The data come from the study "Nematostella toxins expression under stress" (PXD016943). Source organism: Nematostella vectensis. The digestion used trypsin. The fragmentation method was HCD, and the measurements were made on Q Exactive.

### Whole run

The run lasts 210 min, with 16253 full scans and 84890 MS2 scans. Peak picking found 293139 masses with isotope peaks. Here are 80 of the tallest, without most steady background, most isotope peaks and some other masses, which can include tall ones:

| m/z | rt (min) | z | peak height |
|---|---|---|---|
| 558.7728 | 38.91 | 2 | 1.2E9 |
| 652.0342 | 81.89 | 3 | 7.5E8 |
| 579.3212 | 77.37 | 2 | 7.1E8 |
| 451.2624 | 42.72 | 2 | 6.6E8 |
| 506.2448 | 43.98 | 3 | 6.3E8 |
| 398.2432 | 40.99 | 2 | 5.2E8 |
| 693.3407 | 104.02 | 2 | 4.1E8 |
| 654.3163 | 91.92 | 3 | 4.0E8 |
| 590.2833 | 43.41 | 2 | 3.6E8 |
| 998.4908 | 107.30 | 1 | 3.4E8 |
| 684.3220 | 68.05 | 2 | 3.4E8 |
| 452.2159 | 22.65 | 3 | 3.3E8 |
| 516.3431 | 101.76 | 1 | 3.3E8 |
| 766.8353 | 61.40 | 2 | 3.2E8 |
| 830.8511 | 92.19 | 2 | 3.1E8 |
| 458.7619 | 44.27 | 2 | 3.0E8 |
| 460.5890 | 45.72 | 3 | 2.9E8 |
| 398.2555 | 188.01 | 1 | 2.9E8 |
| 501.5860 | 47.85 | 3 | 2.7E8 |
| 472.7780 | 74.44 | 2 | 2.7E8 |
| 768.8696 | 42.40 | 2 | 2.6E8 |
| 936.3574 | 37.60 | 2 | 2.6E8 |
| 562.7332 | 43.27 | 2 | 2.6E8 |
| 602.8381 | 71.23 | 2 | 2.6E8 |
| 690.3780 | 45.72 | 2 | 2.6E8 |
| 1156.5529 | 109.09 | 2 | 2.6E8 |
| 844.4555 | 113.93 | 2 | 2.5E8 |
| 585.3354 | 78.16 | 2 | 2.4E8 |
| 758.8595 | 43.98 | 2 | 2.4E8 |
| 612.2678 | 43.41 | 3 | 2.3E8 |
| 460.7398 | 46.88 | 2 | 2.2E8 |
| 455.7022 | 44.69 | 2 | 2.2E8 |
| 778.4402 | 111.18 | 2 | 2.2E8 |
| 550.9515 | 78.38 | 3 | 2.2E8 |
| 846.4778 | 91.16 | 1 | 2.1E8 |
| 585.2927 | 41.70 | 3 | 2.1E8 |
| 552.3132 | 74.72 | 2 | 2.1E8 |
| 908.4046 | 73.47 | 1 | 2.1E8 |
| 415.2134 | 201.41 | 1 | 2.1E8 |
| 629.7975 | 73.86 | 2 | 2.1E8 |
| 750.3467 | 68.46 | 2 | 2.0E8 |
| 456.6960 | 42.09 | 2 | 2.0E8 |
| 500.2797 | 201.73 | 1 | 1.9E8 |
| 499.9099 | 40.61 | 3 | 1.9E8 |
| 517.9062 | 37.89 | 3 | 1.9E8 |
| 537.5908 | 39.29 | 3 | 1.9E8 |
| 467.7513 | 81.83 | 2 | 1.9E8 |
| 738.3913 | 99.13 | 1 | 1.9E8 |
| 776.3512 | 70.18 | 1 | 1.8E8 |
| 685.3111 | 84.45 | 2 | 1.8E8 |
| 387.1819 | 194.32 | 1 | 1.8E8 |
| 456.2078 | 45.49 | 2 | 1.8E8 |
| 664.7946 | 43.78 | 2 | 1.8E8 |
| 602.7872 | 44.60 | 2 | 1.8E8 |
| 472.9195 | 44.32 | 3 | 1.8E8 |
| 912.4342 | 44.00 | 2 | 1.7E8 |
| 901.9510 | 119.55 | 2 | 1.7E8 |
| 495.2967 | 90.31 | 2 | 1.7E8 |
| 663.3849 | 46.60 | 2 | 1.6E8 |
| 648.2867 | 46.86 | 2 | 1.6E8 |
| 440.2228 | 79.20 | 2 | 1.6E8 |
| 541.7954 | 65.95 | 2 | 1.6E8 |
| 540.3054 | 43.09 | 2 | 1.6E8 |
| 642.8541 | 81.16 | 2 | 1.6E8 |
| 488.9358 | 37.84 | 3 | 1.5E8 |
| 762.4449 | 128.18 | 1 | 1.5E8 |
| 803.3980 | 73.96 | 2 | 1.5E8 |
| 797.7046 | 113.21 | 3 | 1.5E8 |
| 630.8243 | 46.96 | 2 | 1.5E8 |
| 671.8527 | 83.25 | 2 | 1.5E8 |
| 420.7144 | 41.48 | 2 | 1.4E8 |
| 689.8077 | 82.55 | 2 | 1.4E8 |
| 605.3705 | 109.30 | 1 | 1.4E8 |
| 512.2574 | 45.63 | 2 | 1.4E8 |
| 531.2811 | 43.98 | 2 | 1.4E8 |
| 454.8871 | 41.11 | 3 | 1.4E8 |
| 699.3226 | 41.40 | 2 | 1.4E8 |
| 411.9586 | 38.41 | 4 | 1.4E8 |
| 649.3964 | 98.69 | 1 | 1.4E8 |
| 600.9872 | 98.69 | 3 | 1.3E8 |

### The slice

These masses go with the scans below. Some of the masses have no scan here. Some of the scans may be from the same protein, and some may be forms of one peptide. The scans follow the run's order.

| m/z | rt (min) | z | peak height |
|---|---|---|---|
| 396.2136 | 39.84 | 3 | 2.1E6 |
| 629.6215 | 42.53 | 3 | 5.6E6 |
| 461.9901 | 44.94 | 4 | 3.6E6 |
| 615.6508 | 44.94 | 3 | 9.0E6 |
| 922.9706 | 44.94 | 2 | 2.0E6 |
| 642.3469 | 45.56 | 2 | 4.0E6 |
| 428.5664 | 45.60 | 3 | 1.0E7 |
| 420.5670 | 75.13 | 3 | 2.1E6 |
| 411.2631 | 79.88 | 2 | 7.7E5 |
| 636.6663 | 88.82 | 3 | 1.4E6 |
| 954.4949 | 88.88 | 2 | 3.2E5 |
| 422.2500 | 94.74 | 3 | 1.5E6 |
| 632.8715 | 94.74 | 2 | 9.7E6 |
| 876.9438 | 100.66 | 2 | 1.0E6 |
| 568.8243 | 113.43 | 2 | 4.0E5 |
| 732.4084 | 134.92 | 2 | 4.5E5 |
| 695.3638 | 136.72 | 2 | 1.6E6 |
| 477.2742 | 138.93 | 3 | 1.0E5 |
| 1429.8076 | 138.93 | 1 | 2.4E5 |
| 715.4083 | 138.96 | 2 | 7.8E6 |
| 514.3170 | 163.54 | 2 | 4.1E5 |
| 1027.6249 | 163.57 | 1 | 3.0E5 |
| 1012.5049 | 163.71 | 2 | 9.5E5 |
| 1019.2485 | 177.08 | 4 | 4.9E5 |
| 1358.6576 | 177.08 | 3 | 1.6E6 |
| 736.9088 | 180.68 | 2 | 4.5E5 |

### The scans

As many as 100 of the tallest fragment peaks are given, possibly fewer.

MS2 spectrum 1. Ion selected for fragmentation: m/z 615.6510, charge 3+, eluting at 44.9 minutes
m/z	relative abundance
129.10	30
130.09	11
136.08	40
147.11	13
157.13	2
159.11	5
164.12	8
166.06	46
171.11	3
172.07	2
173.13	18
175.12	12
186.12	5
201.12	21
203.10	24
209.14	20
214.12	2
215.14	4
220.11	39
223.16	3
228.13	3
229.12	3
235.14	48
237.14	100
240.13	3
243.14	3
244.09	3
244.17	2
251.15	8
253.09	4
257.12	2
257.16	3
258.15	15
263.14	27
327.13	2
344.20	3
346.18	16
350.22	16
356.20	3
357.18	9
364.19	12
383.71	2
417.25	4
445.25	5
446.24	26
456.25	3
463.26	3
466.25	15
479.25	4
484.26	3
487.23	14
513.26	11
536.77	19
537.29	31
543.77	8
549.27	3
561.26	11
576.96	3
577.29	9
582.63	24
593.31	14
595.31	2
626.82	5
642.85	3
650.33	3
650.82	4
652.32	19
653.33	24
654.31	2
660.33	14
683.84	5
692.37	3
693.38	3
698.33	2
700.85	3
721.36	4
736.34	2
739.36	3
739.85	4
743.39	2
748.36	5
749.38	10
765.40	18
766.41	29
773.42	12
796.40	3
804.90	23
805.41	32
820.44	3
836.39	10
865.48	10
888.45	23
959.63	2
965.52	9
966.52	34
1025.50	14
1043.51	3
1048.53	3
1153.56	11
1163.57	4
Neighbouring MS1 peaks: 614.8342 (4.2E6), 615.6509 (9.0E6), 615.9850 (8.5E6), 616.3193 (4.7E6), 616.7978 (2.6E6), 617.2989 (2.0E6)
Peptide matches:
- VHLENVGAHDIVDGNQK (secure, 99%)
Peaks accounted for: 129.10 (y1-H2O); 130.09 (y1-NH3); 147.11 (y1); 209.14 (a2); 228.13 (internal VGA); 237.14 (b2); 240.13 (b4++); 257.16 (y2-H2O); 258.15 (y2-NH3); 350.22 (b3); 357.18 (internal LEN); 446.24 (y4); 456.25 (internal LENV); 513.26 (y9++); 536.77 (b10++); 561.26 (y5); 577.29 (y11++); 582.63 (y16+++); 593.31 (b5); 626.82 (y12++); 660.33 (y6); 683.84 (y13++); 692.37 (b6); 739.36 (y14-H2O++); 739.85 (y14-NH3++); 748.36 (y14++); 773.42 (y7); 796.40 (y15-NH3++); 804.90 (y15++); 805.41 (y15++ iso1); 820.44 (b8); 888.45 (y8); 1025.50 (y9); 1153.56 (y11)

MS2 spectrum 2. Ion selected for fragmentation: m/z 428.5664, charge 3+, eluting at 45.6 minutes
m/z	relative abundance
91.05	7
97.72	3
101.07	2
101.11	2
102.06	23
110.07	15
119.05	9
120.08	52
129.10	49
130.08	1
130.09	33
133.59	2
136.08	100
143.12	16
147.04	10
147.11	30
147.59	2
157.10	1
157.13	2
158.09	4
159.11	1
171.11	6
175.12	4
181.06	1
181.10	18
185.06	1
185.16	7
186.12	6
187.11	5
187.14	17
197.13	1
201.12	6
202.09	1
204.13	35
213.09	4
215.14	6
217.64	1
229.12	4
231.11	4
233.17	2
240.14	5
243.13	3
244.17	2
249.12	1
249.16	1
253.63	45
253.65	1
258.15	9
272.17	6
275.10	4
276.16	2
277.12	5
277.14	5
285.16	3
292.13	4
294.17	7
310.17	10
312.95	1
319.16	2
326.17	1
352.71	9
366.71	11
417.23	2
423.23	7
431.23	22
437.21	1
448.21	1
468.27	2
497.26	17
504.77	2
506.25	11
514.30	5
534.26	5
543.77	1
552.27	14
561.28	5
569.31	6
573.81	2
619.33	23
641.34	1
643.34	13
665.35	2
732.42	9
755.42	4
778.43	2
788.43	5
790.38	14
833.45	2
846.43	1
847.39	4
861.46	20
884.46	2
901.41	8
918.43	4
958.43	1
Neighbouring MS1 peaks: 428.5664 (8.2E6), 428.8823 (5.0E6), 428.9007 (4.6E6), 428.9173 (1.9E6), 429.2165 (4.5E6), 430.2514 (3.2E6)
Peptide matches:
- HRPDLIEFEK (secure, 99%)
Peaks accounted for: 101.11 (imm(K)); 102.06 (imm(E)); 110.07 (imm(H)); 120.08 (imm(F)); 129.10 (y1-H2O); 130.09 (y1-NH3); 147.11 (y1); 147.59 (b2++); 187.11 (b3-H2O++); 201.12 (internal DL-CO); 213.09 (internal PD); 215.14 (internal IE-CO); 229.12 (internal DL); 243.13 (internal IE); 249.12 (internal EF-CO); 253.63 (b4++); 258.15 (y2-H2O); 276.16 (y2); 277.12 (internal EF); 277.14 (b2-NH3); 294.17 (b2); 310.17 (b5++); 326.17 (internal PDL); 366.71 (b6++); 423.23 (y3); 431.23 (b7++); 504.77 (b8++); 506.25 (b4); 534.26 (y4-H2O); 552.27 (y4); 573.81 (y9++); 619.33 (b5); 665.35 (y5); 732.42 (b6); 778.43 (y6); 861.46 (b7)

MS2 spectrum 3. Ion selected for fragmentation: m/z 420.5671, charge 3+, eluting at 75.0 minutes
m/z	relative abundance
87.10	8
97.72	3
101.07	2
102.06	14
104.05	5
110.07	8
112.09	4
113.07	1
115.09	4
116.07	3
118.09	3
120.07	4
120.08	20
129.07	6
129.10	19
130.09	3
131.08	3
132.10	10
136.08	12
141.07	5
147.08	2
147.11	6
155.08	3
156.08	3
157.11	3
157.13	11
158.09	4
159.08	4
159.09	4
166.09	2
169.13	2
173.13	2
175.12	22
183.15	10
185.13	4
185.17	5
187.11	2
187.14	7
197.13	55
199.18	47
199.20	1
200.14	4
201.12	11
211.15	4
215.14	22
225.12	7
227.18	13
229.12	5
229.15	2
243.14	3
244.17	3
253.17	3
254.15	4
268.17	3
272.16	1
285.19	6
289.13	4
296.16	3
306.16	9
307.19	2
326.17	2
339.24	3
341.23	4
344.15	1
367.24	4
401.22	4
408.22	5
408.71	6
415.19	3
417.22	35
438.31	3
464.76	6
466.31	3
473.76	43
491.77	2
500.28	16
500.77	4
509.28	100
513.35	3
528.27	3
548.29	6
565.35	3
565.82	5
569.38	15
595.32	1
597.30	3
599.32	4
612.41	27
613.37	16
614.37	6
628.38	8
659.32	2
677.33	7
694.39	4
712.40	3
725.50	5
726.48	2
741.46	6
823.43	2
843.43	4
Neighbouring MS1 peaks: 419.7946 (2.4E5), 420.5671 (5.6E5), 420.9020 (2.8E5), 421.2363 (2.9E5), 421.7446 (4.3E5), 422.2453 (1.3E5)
Peptide matches:
- ELALREELMR (secure, 99%)
Peaks accounted for: 102.06 (a1); 104.05 (imm(M)); 112.09 (imm(R-NH3)); 157.11 (y1-H2O); 157.13 (internal LA-CO); 158.09 (y1-NH3); 175.12 (y1); 185.13 (internal LA); 215.14 (a2); 225.12 (b2-H2O); 243.14 (b2); 289.13 (y2-NH3); 296.16 (b3-H2O); 306.16 (y2); 341.23 (internal ALR); 408.22 (y6-H2O++); 408.71 (y6-NH3++); 415.19 (internal REE); 417.22 (y6++); 464.76 (y7-H2O++); 473.76 (y7++); 500.28 (y8-H2O++); 500.77 (y8-NH3++); 509.28 (y8++); 548.29 (y4); 565.35 (b5-H2O); 565.82 (y9++); 659.32 (y5-H2O); 677.33 (y5); 694.39 (b6-H2O); 712.40 (b6); 823.43 (b7-H2O)

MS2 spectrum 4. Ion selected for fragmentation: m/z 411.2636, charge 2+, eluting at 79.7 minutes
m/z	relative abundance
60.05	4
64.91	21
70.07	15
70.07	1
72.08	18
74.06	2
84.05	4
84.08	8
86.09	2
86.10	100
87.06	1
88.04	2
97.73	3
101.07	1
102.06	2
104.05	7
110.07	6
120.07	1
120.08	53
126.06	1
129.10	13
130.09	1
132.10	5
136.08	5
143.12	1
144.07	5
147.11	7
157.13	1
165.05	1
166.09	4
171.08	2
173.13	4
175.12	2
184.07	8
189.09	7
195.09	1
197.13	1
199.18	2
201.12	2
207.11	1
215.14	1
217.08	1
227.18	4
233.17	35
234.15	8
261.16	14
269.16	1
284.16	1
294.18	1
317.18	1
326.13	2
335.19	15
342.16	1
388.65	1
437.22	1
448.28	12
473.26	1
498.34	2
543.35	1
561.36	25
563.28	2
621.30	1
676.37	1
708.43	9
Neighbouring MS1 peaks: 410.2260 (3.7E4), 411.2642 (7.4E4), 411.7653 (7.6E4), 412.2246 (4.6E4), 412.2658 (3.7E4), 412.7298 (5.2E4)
Peptide matches:
- LFILTSK (secure, 99%)
Peaks accounted for: 60.05 (imm(S)); 74.06 (imm(T)); 84.08 (imm(K-NH3)); 86.10 (imm(L/I)); 120.08 (imm(F)); 129.10 (y1-H2O); 130.09 (y1-NH3); 147.11 (y1); 171.08 (internal TS-H2O); 189.09 (internal TS); 197.13 (internal LT-H2O); 199.18 (internal IL-CO); 215.14 (internal LT); 227.18 (internal IL); 233.17 (a2); 234.15 (y2); 261.16 (b2); 317.18 (y3-H2O); 335.19 (y3); 448.28 (y4); 543.35 (y5-H2O); 561.36 (y5); 708.43 (y6)

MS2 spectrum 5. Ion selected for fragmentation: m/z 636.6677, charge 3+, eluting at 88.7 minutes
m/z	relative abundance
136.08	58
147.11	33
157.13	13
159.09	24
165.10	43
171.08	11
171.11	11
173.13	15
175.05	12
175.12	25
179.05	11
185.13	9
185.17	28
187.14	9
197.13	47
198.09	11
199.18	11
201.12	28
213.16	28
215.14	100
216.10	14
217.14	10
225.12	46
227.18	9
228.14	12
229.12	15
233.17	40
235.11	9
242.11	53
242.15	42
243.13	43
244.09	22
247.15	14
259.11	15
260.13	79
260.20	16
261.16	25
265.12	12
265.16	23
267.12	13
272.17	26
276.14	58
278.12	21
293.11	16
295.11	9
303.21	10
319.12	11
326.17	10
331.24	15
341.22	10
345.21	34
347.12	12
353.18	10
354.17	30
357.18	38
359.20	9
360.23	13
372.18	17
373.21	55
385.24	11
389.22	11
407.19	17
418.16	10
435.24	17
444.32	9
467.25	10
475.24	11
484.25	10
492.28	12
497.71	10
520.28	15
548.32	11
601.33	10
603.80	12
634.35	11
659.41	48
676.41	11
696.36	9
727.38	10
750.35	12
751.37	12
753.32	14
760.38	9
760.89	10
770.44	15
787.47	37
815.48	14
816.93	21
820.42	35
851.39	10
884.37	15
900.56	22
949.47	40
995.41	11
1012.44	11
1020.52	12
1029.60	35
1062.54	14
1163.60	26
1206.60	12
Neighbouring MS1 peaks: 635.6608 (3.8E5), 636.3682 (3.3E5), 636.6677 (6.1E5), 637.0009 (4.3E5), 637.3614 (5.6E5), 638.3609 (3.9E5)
Peptide matches:
- FQIQDITIEGETTEKR (probable, 90%)
Peaks accounted for: 175.12 (y1); 259.11 (b2-NH3); 276.14 (b2); 303.21 (y2); 389.22 (b3); 634.35 (y5); 696.36 (y12++); 727.38 (b6-H2O); 760.38 (y13++); 760.89 (y13++ iso1); 816.93 (y14++); 820.42 (y7); 949.47 (y8); 1062.54 (y9); 1163.60 (y10)

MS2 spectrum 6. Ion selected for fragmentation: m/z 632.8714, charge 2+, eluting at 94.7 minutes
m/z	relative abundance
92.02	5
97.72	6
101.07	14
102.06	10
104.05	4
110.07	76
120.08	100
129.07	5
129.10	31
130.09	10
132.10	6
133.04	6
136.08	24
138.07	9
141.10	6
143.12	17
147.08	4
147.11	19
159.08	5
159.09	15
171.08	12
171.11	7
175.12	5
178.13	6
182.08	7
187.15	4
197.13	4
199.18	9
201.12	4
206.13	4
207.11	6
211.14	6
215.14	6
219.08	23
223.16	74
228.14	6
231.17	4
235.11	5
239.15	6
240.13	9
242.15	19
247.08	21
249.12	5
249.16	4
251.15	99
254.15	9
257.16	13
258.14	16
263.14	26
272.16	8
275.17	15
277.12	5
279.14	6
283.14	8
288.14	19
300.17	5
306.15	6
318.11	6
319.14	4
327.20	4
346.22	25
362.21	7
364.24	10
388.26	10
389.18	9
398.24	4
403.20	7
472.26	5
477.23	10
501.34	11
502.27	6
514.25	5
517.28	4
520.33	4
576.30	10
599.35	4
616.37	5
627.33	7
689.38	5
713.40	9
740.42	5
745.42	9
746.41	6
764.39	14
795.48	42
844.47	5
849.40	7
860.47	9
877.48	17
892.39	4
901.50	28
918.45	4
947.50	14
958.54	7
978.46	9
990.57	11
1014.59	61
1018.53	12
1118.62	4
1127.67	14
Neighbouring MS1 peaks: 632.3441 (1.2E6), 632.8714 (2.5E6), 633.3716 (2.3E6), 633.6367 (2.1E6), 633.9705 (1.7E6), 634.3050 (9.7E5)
Peptide matches:
- HLLGVEDLLQK (secure, 99%)
Peaks accounted for: 101.07 (imm(Q)); 102.06 (imm(E)); 110.07 (imm(H)); 129.10 (y1-H2O); 130.09 (y1-NH3); 147.11 (y1); 223.16 (a2); 242.15 (internal LQ); 251.15 (b2); 257.16 (y2-H2O); 258.14 (y2-NH3); 275.17 (y2); 300.17 (y5-NH3++); 346.22 (b3-H2O); 364.24 (b3); 388.26 (y3); 501.34 (y4); 520.33 (b5); 599.35 (y5-NH3); 616.37 (y5); 745.42 (y6); 764.39 (b7); 844.47 (y7); 877.48 (b8); 901.50 (y8); 990.57 (b9); 1014.59 (y9); 1118.62 (b10); 1127.67 (y10)
Likely interfering peptide: AVGYDSAGTVEC[Carbamidomethyl]LVDSQK/3 at m/z 633.64, with 171.11 (b2); 228.14 (b3); 362.21 (y3); 477.23 (y4); 576.30 (y5); 689.38 (y6); 978.46 (y8)

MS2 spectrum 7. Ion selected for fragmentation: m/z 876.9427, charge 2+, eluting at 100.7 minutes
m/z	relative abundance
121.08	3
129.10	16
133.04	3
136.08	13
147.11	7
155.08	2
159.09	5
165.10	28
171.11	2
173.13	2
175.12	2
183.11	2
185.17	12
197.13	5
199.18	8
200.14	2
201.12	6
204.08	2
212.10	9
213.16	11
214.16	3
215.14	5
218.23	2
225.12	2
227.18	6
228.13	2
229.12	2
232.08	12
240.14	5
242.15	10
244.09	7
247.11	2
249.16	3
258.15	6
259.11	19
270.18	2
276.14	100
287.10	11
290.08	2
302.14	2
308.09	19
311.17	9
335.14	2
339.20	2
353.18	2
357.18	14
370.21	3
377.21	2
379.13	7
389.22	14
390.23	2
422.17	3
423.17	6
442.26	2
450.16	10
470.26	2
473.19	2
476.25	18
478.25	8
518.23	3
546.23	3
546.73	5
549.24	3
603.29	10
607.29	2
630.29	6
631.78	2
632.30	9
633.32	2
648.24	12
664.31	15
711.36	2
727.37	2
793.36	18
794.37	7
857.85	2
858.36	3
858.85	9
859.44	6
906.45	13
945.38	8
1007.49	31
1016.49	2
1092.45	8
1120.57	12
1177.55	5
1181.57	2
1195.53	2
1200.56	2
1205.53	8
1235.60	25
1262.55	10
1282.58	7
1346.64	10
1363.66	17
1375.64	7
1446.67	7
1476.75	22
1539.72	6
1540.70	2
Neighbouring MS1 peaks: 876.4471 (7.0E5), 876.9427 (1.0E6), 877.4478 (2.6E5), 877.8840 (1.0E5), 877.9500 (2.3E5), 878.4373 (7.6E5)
Peptide matches:
- FQIQDITIEGETTEK with an M+1 precursor (secure, 99%)
Peaks accounted for: 129.10 (y1-H2O); 147.11 (y1); 197.13 (internal IT-H2O); 201.12 (internal DI-CO); 214.16 (internal QI-CO); 215.14 (internal IT); 229.12 (internal DI); 242.15 (internal QI); 244.09 (internal QD); 258.15 (y2-H2O); 259.11 (b2-NH3); 276.14 (b2); 357.18 (internal IQD); 377.21 (y3); 389.22 (b3); 470.26 (internal IQDI); 478.25 (y4); 607.29 (y5); 632.30 (b5); 664.31 (y6); 727.37 (b6-H2O); 793.36 (y7); 906.45 (y8); 1007.49 (y9); 1120.57 (y10); 1235.60 (y11); 1346.64 (y12-NH3); 1363.66 (y12)

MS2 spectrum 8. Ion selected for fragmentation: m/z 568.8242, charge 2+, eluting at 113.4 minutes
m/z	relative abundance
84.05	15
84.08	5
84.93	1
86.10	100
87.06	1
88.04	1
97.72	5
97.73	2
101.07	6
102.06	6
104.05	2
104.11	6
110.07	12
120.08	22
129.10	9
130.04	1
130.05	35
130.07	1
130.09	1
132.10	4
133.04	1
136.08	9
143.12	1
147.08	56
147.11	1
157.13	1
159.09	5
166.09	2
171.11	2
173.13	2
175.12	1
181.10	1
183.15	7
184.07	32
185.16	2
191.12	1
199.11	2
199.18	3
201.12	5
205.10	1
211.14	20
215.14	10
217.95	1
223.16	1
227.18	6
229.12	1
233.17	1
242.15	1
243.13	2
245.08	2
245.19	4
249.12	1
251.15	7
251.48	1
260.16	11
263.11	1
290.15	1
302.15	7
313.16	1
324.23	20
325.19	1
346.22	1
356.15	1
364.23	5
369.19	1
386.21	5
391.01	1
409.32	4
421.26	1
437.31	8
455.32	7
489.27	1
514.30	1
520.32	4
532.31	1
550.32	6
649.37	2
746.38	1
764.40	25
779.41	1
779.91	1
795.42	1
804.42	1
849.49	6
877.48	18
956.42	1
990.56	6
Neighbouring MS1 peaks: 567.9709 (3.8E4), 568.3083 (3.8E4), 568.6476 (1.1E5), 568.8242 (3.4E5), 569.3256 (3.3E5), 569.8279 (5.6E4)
Compared with scan 6, the neutral mass is about 128.09 Da lighter. Shared peaks include scan 6's b2, b3, b5, b7, b8 and b9. Moved by the same mass: that scan's y2 to 147.08 (y1 here), y3 to 260.16 (y2 here).
Peptide matches:
- HLLGVEDLLQ (secure, 99%)
Peaks accounted for: 84.05 (imm(E-H2O)); 86.10 (imm(L/I)); 88.04 (imm(D)); 101.07 (imm(Q)); 102.06 (imm(E)); 110.07 (imm(H)); 130.05 (y1-NH3); 143.12 (internal LG-CO); 147.08 (y1); 171.11 (internal LG); 199.18 (internal LL-CO); 201.12 (internal VE-CO); 223.16 (a2); 227.18 (internal LL); 229.12 (internal VE); 242.15 (y2-H2O); 243.13 (y2-NH3); 245.08 (internal ED); 251.15 (b2); 260.16 (y2); 325.19 (b6++); 346.22 (b3-H2O); 364.23 (b3); 421.26 (b4); 520.32 (b5); 649.37 (b6); 746.38 (b7-H2O); 764.40 (b7); 849.49 (a8); 877.48 (b8); 990.56 (b9)

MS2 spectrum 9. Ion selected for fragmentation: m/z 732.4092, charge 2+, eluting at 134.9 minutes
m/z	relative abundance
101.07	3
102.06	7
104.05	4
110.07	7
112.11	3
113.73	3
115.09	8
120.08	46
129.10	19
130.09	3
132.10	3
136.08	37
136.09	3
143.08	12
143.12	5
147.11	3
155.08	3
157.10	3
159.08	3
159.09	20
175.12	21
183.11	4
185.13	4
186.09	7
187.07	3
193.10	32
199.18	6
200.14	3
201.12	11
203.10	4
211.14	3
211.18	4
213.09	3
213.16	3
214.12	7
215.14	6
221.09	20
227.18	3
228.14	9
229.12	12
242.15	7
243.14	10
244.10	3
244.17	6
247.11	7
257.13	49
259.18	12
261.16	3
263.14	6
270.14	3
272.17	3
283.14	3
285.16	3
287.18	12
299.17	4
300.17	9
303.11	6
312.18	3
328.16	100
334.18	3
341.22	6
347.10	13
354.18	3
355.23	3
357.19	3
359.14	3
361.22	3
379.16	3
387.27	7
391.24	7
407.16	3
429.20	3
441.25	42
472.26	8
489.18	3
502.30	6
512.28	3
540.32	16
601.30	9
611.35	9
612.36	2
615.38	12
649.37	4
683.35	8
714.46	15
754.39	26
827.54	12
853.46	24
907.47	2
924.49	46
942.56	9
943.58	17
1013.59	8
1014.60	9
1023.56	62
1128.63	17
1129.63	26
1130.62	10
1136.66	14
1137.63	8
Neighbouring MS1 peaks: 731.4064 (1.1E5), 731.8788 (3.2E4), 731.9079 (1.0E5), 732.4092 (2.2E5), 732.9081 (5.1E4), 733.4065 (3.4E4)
Peptide matches:
- [Carbamyl]-VNAIVAVAEELHR (probable, 90%)
Peaks accounted for: 102.06 (imm(E)); 110.07 (imm(H)); 115.09 (a1); 143.08 (b1); 175.12 (y1); 185.13 (internal AI); 186.09 (internal NA); 213.16 (internal IV); 215.14 (internal EL-CO); 242.15 (internal AVA); 243.14 (internal EL); 257.13 (b2); 299.17 (internal NAI); 300.17 (a3); 312.18 (y2); 328.16 (b3); 341.22 (internal VAVA); 355.23 (internal AIVA); 429.20 (internal VAEE); 441.25 (b4); 512.28 (y9++); 540.32 (b5); 611.35 (b6); 683.35 (y5); 754.39 (y6); 853.46 (y7); 907.47 (y8-NH3); 924.49 (y8); 1023.56 (y9); 1136.66 (y10)

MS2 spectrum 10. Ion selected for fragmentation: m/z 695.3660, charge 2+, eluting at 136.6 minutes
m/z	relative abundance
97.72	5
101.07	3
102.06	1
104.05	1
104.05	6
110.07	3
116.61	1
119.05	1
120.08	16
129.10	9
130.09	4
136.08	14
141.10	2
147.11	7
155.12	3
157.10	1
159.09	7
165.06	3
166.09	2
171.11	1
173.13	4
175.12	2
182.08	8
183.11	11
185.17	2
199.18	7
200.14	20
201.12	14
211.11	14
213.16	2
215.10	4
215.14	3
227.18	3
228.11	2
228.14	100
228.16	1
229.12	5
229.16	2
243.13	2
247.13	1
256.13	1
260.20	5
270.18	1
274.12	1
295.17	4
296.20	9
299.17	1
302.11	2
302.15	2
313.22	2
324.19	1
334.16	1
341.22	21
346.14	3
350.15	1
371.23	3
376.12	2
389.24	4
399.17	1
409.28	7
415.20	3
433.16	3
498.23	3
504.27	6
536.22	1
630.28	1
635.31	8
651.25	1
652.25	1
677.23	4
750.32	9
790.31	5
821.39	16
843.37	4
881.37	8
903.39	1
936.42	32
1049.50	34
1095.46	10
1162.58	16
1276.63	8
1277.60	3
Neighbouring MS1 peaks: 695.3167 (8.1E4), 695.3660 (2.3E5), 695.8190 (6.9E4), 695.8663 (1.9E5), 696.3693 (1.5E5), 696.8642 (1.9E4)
Peptide matches:
- INIIDWMDEIK (secure, 99%)
Peaks accounted for: 102.06 (imm(E)); 104.05 (imm(M)); 129.10 (y1-H2O); 130.09 (y1-NH3); 147.11 (y1); 159.09 (imm(W)); 199.18 (internal II-CO); 200.14 (a2); 201.12 (internal ID-CO); 211.11 (b2-NH3); 215.14 (internal EI-CO); 227.18 (internal II); 228.14 (b2); 229.12 (internal ID); 243.13 (internal EI); 260.20 (y2); 274.12 (internal DW-CO); 302.11 (internal DW); 313.22 (a3); 324.19 (b3-NH3); 341.22 (b3); 371.23 (y3-H2O); 376.12 (internal MDE); 389.24 (y3); 415.20 (internal IDW); 433.16 (internal DWM); 504.27 (y4); 635.31 (y5); 821.39 (y6); 936.42 (y7); 1049.50 (y8); 1162.58 (y9); 1276.63 (y10)

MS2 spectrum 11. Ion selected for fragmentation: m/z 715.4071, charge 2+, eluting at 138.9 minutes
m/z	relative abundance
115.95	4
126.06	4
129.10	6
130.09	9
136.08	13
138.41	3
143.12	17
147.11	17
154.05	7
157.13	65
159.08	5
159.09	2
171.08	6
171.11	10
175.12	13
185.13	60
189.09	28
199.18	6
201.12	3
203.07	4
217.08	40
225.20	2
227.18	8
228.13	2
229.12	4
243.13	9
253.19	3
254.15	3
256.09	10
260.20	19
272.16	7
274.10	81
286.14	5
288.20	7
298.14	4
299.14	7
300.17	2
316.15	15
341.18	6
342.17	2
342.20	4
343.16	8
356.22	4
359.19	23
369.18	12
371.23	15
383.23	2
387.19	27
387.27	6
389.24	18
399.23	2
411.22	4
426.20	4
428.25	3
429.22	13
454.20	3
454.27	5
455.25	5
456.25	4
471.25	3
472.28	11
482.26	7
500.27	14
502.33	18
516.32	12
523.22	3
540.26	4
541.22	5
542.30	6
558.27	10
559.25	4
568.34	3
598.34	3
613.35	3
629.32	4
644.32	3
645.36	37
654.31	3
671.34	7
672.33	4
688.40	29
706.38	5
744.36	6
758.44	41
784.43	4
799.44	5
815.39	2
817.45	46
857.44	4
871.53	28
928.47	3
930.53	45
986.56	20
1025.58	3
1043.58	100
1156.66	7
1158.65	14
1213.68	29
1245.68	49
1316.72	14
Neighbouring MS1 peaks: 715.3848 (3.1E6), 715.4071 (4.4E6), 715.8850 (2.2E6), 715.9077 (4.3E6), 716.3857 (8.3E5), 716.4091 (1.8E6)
Peptide matches:
- LASDLLEWIEIK (secure, 99%)
Peaks accounted for: 129.10 (y1-H2O); 130.09 (y1-NH3); 147.11 (y1); 157.13 (a2); 159.09 (imm(W)); 185.13 (b2); 254.15 (b3-H2O); 256.09 (internal ASD-H2O); 260.20 (y2); 272.16 (b3); 274.10 (internal ASD); 298.14 (internal SDL-H2O); 316.15 (internal SDL); 342.20 (internal DLL); 356.22 (internal LLE); 359.19 (a4); 369.18 (b4-H2O); 371.23 (y3-H2O); 387.19 (b4); 389.24 (y3); 429.22 (internal LEW); 471.25 (internal DLLE); 472.28 (a5); 482.26 (b5-H2O); 500.27 (b5); 502.33 (y4); 542.30 (internal LLEW); 613.35 (b6); 688.40 (y5); 799.44 (y6-H2O); 817.45 (y6); 930.53 (y7); 1158.65 (y9); 1245.68 (y10); 1316.72 (y11)

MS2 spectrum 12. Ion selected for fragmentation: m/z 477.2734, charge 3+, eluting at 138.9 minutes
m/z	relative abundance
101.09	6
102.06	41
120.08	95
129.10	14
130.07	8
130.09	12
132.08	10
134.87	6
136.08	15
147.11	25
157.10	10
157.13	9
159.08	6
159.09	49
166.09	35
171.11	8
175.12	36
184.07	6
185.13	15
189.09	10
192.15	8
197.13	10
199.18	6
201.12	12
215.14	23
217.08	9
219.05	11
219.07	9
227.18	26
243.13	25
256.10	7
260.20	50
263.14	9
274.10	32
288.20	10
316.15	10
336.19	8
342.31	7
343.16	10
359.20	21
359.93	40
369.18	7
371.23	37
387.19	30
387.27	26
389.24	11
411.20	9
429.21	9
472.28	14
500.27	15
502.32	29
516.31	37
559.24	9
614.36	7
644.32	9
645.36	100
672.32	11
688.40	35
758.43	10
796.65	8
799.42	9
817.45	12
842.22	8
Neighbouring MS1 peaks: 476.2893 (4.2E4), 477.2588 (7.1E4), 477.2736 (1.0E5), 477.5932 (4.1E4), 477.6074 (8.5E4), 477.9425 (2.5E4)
Same neutral mass as scan 11, at another charge and at about the same time. Shared peaks include that scan's b4, b5, y1, y2, y3, y4, y5 and y6.
Peptide matches:
- LASDLLEWIEIK (secure, 99%)
Peaks accounted for: 102.06 (imm(E)); 129.10 (y1-H2O); 130.09 (y1-NH3); 147.11 (y1); 157.13 (a2); 159.09 (imm(W)); 185.13 (b2); 256.10 (internal ASD-H2O); 260.20 (y2); 274.10 (internal ASD); 316.15 (internal SDL); 336.19 (y5-NH3++); 359.20 (a4); 369.18 (b4-H2O); 371.23 (y3-H2O); 387.19 (b4); 389.24 (y3); 411.20 (internal LEW-H2O); 429.21 (internal LEW); 472.28 (a5); 500.27 (b5); 502.32 (y4); 688.40 (y5); 817.45 (y6)

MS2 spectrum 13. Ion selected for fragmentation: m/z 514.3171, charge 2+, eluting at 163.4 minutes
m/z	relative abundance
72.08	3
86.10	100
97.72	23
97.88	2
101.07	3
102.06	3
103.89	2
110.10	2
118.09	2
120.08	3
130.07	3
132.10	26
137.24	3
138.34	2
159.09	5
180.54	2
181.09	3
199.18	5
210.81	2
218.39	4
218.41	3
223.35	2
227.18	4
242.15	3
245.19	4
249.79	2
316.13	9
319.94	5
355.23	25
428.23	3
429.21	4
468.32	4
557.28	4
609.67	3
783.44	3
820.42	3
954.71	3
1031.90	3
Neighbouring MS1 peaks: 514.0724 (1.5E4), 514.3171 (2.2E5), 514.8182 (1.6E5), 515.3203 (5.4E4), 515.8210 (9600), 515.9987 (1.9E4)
Peptide matches:
- IIQLWELL (probable, 95%)
Peaks accounted for: 86.10 (imm(L/I)); 101.07 (imm(Q)); 102.06 (imm(E)); 132.10 (y1); 159.09 (imm(W)); 199.18 (a2); 227.18 (b2); 242.15 (internal IQ); 245.19 (y2); 316.13 (internal WE); 355.23 (b3); 429.21 (internal LWE); 468.32 (b4); 783.44 (b6)

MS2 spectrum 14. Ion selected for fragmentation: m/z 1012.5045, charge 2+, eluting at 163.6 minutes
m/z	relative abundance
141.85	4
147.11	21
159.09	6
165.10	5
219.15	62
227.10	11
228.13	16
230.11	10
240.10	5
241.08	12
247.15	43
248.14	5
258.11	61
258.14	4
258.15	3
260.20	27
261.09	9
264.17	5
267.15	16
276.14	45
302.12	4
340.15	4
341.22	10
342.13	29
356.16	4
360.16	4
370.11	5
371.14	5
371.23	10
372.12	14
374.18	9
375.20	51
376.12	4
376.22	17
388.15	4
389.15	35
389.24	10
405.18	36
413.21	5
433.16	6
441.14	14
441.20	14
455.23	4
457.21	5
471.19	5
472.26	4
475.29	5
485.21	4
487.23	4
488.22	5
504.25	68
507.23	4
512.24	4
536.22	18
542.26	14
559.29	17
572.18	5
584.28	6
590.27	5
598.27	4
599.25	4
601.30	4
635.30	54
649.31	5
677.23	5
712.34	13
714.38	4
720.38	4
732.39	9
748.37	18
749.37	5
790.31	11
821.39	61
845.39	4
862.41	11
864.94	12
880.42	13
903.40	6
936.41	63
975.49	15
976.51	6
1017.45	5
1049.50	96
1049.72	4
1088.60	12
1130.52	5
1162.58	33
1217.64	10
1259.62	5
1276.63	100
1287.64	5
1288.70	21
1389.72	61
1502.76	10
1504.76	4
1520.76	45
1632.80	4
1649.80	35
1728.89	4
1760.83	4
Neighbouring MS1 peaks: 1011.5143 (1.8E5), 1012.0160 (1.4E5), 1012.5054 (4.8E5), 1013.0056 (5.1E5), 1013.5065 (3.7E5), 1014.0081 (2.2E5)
Relative to scan 10, the neutral mass is about 634.28 Da heavier. The peaks in common include scan 10's y2, y3, y5, y6, y7, y8, y9 and y10. Shifted by that mass: that scan's b2 to 862.41 (b7 here), b3 to 975.49 (b8 here).
Peptide matches:
- VFQEMINIIDWMDEIK (secure, 99%)
Peaks accounted for: 147.11 (y1); 159.09 (imm(W)); 219.15 (a2); 228.13 (internal IN); 230.11 (internal QE-CO); 240.10 (internal QE-H2O); 247.15 (b2); 258.11 (internal QE); 260.20 (y2); 261.09 (internal EM); 276.14 (internal FQ); 302.12 (internal DW); 341.22 (internal INI); 356.16 (internal EMI-H2O); 371.14 (internal QEM-H2O); 371.23 (y3-H2O); 374.18 (internal EMI); 375.20 (b3); 376.12 (internal MDE); 389.15 (internal QEM); 389.24 (y3); 405.18 (internal FQE); 472.26 (internal MINI); 487.23 (b4-NH3); 488.22 (internal EMIN); 504.25 (b4); 536.22 (internal FQEM); 635.30 (y5); 720.38 (a6); 748.37 (b6); 821.39 (y6); 845.39 (b7-NH3); 862.41 (b7); 880.42 (y14-H2O++); 936.41 (y7); 975.49 (b8); 1049.50 (y8); 1088.60 (b9); 1162.58 (y9); 1259.62 (y10-NH3); 1276.63 (y10); 1389.72 (y11); 1502.76 (y12-H2O); 1520.76 (y12); 1649.80 (y13); 1760.83 (y14-NH3)

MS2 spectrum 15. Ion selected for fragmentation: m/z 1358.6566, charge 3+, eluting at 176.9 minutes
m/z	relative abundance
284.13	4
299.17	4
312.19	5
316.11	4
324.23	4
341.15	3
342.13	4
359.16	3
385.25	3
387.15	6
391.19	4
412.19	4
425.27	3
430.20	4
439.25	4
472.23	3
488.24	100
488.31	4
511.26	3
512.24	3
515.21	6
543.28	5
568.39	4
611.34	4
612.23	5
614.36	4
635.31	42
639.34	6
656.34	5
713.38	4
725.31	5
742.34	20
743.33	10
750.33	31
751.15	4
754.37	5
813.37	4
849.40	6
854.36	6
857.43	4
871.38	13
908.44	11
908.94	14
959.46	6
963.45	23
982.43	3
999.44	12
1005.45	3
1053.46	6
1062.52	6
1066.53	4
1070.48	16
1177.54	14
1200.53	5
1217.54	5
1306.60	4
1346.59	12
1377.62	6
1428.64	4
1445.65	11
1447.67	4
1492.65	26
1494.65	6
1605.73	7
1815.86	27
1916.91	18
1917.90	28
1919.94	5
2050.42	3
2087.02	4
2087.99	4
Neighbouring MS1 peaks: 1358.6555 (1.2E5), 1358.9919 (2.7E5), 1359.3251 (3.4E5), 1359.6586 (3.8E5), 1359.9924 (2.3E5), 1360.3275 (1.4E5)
Peptide matches:
- ADAEQNLEQAFEVAETQLGITPLLDAEDVNVDFPDEK (secure, 99%)
Peaks accounted for: 299.17 (internal QLG); 312.19 (internal ITP); 316.11 (internal DAE); 359.16 (a4); 385.25 (internal LGIT); 387.15 (b4); 391.19 (y3); 439.25 (internal PLLD); 488.24 (y4); 515.21 (b5); 612.23 (b6-NH3); 635.31 (y5); 639.34 (internal PLLDAE); 725.31 (b7-NH3); 742.34 (b7); 750.33 (y6); 849.40 (y7); 854.36 (b8-NH3); 871.38 (b8); 908.44 (y16++); 908.94 (y16++ iso1); 963.45 (y8); 999.44 (b9); 1053.46 (b10-NH3); 1062.52 (y9); 1070.48 (b10); 1177.54 (y10); 1200.53 (b11-NH3); 1217.54 (b11); 1306.60 (y11); 1346.59 (b12); 1377.62 (y12); 1428.64 (b13-NH3); 1445.65 (b13); 1492.65 (y13); 1605.73 (y14); 1815.86 (y16); 1916.91 (y17); 1917.90 (y17 iso1); 2087.02 (y19)

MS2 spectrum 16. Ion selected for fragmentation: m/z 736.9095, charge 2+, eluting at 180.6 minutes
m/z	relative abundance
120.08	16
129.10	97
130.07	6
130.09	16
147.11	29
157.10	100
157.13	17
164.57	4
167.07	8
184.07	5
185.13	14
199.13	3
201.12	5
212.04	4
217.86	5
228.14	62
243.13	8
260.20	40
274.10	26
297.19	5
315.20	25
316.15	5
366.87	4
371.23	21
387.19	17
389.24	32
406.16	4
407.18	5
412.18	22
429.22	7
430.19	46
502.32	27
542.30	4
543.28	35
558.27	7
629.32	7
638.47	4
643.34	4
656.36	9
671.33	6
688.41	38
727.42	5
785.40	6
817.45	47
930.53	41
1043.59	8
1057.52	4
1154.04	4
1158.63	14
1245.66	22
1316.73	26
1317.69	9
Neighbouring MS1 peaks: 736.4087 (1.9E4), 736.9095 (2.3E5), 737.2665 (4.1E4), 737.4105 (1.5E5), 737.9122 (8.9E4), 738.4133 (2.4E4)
Compared with scan 11, this peptide measures about 43.00 Da heavier. The peaks in common include that scan's y3, y4, y5, y6, y7, y9, y10 and y11. Moved by the same mass: that scan's b2 to 228.14, b4 to 430.19, b5 to 543.28, b6 to 656.36.
Peptide matches:
- [Carbamyl]-LASDLLEWIEIK (probable, 90%)
Peaks accounted for: 129.10 (a1); 130.09 (y1-NH3); 147.11 (y1); 157.10 (b1); 228.14 (b2); 243.13 (internal LE); 260.20 (y2); 274.10 (internal ASD); 316.15 (internal SDL); 371.23 (y3-H2O); 387.19 (internal ASDL); 389.24 (y3); 412.18 (b4-H2O); 430.19 (b4); 502.32 (y4); 542.30 (internal LLEW); 543.28 (b5); 656.36 (b6); 688.41 (y5); 785.40 (b7); 817.45 (y6); 930.53 (y7); 1158.63 (y9); 1245.66 (y10); 1316.73 (y11)

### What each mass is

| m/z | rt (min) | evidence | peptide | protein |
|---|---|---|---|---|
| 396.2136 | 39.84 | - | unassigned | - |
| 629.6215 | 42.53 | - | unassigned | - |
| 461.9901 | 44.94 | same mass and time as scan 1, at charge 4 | VHLENVGAHDIVDGNQK | Spectrin beta chain (A7S1C0) |
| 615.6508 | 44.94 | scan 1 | VHLENVGAHDIVDGNQK | Spectrin beta chain (A7S1C0) |
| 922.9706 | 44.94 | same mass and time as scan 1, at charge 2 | VHLENVGAHDIVDGNQK | Spectrin beta chain (A7S1C0) |
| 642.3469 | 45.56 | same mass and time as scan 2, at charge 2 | HRPDLIEFEK | Spectrin beta chain (A7S1C0) |
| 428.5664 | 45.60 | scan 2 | HRPDLIEFEK | Spectrin beta chain (A7S1C0) |
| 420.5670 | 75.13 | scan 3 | ELALREELMR | Spectrin beta chain (A7S1C0) |
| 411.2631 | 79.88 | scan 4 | LFILTSK | Spectrin beta chain (A7S1C0) |
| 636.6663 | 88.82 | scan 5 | FQIQDITIEGETTEKR | Spectrin beta chain (A7S1C0) |
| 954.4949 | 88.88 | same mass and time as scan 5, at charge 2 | FQIQDITIEGETTEKR | Spectrin beta chain (A7S1C0) |
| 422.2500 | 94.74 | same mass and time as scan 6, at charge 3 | HLLGVEDLLQK | Spectrin beta chain (A7S1C0) |
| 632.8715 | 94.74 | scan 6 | HLLGVEDLLQK | Spectrin beta chain (A7S1C0) |
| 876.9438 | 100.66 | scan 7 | FQIQDITIEGETTEK with an M+1 precursor | Spectrin beta chain (A7S1C0) |
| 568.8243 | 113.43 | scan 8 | HLLGVEDLLQ | Spectrin beta chain (A7S1C0) |
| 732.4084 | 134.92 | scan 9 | [Carbamyl]-VNAIVAVAEELHR | Spectrin beta chain (A7S1C0) |
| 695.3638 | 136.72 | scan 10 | INIIDWMDEIK | Spectrin beta chain (A7S1C0) |
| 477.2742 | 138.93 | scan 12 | LASDLLEWIEIK | Spectrin beta chain (A7S1C0) |
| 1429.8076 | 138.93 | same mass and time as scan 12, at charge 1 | LASDLLEWIEIK | Spectrin beta chain (A7S1C0) |
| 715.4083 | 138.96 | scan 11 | LASDLLEWIEIK | Spectrin beta chain (A7S1C0) |
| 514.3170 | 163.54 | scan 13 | IIQLWELL | Spectrin beta chain (A7S1C0) |
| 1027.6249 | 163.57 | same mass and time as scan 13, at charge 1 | IIQLWELL | Spectrin beta chain (A7S1C0) |
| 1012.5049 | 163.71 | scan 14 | VFQEMINIIDWMDEIK | Spectrin beta chain (A7S1C0) |
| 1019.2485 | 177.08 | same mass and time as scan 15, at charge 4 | ADAEQNLEQAFEVAETQLGITPLLDAEDVNVDFPDEK | Spectrin beta chain (A7S1C0) |
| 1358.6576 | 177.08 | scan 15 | ADAEQNLEQAFEVAETQLGITPLLDAEDVNVDFPDEK | Spectrin beta chain (A7S1C0) |
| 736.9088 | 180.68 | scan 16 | [Carbamyl]-LASDLLEWIEIK | Spectrin beta chain (A7S1C0) |

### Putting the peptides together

- Scans 1, 2, 3, 4, 5, 6, 7, 8, 9, 10, 11, 12, 13, 14, 15 and 16: 14 peptides of Spectrin beta chain (NEMVEDRAFT_v1g165235, A7S1C0). These scans cover residues 98-114, 127-142, 184-193, 197-233, 279-290, 335-341, 376-385, 447-459, 475-482, 502-517 and 528-538 of its 2297 residues.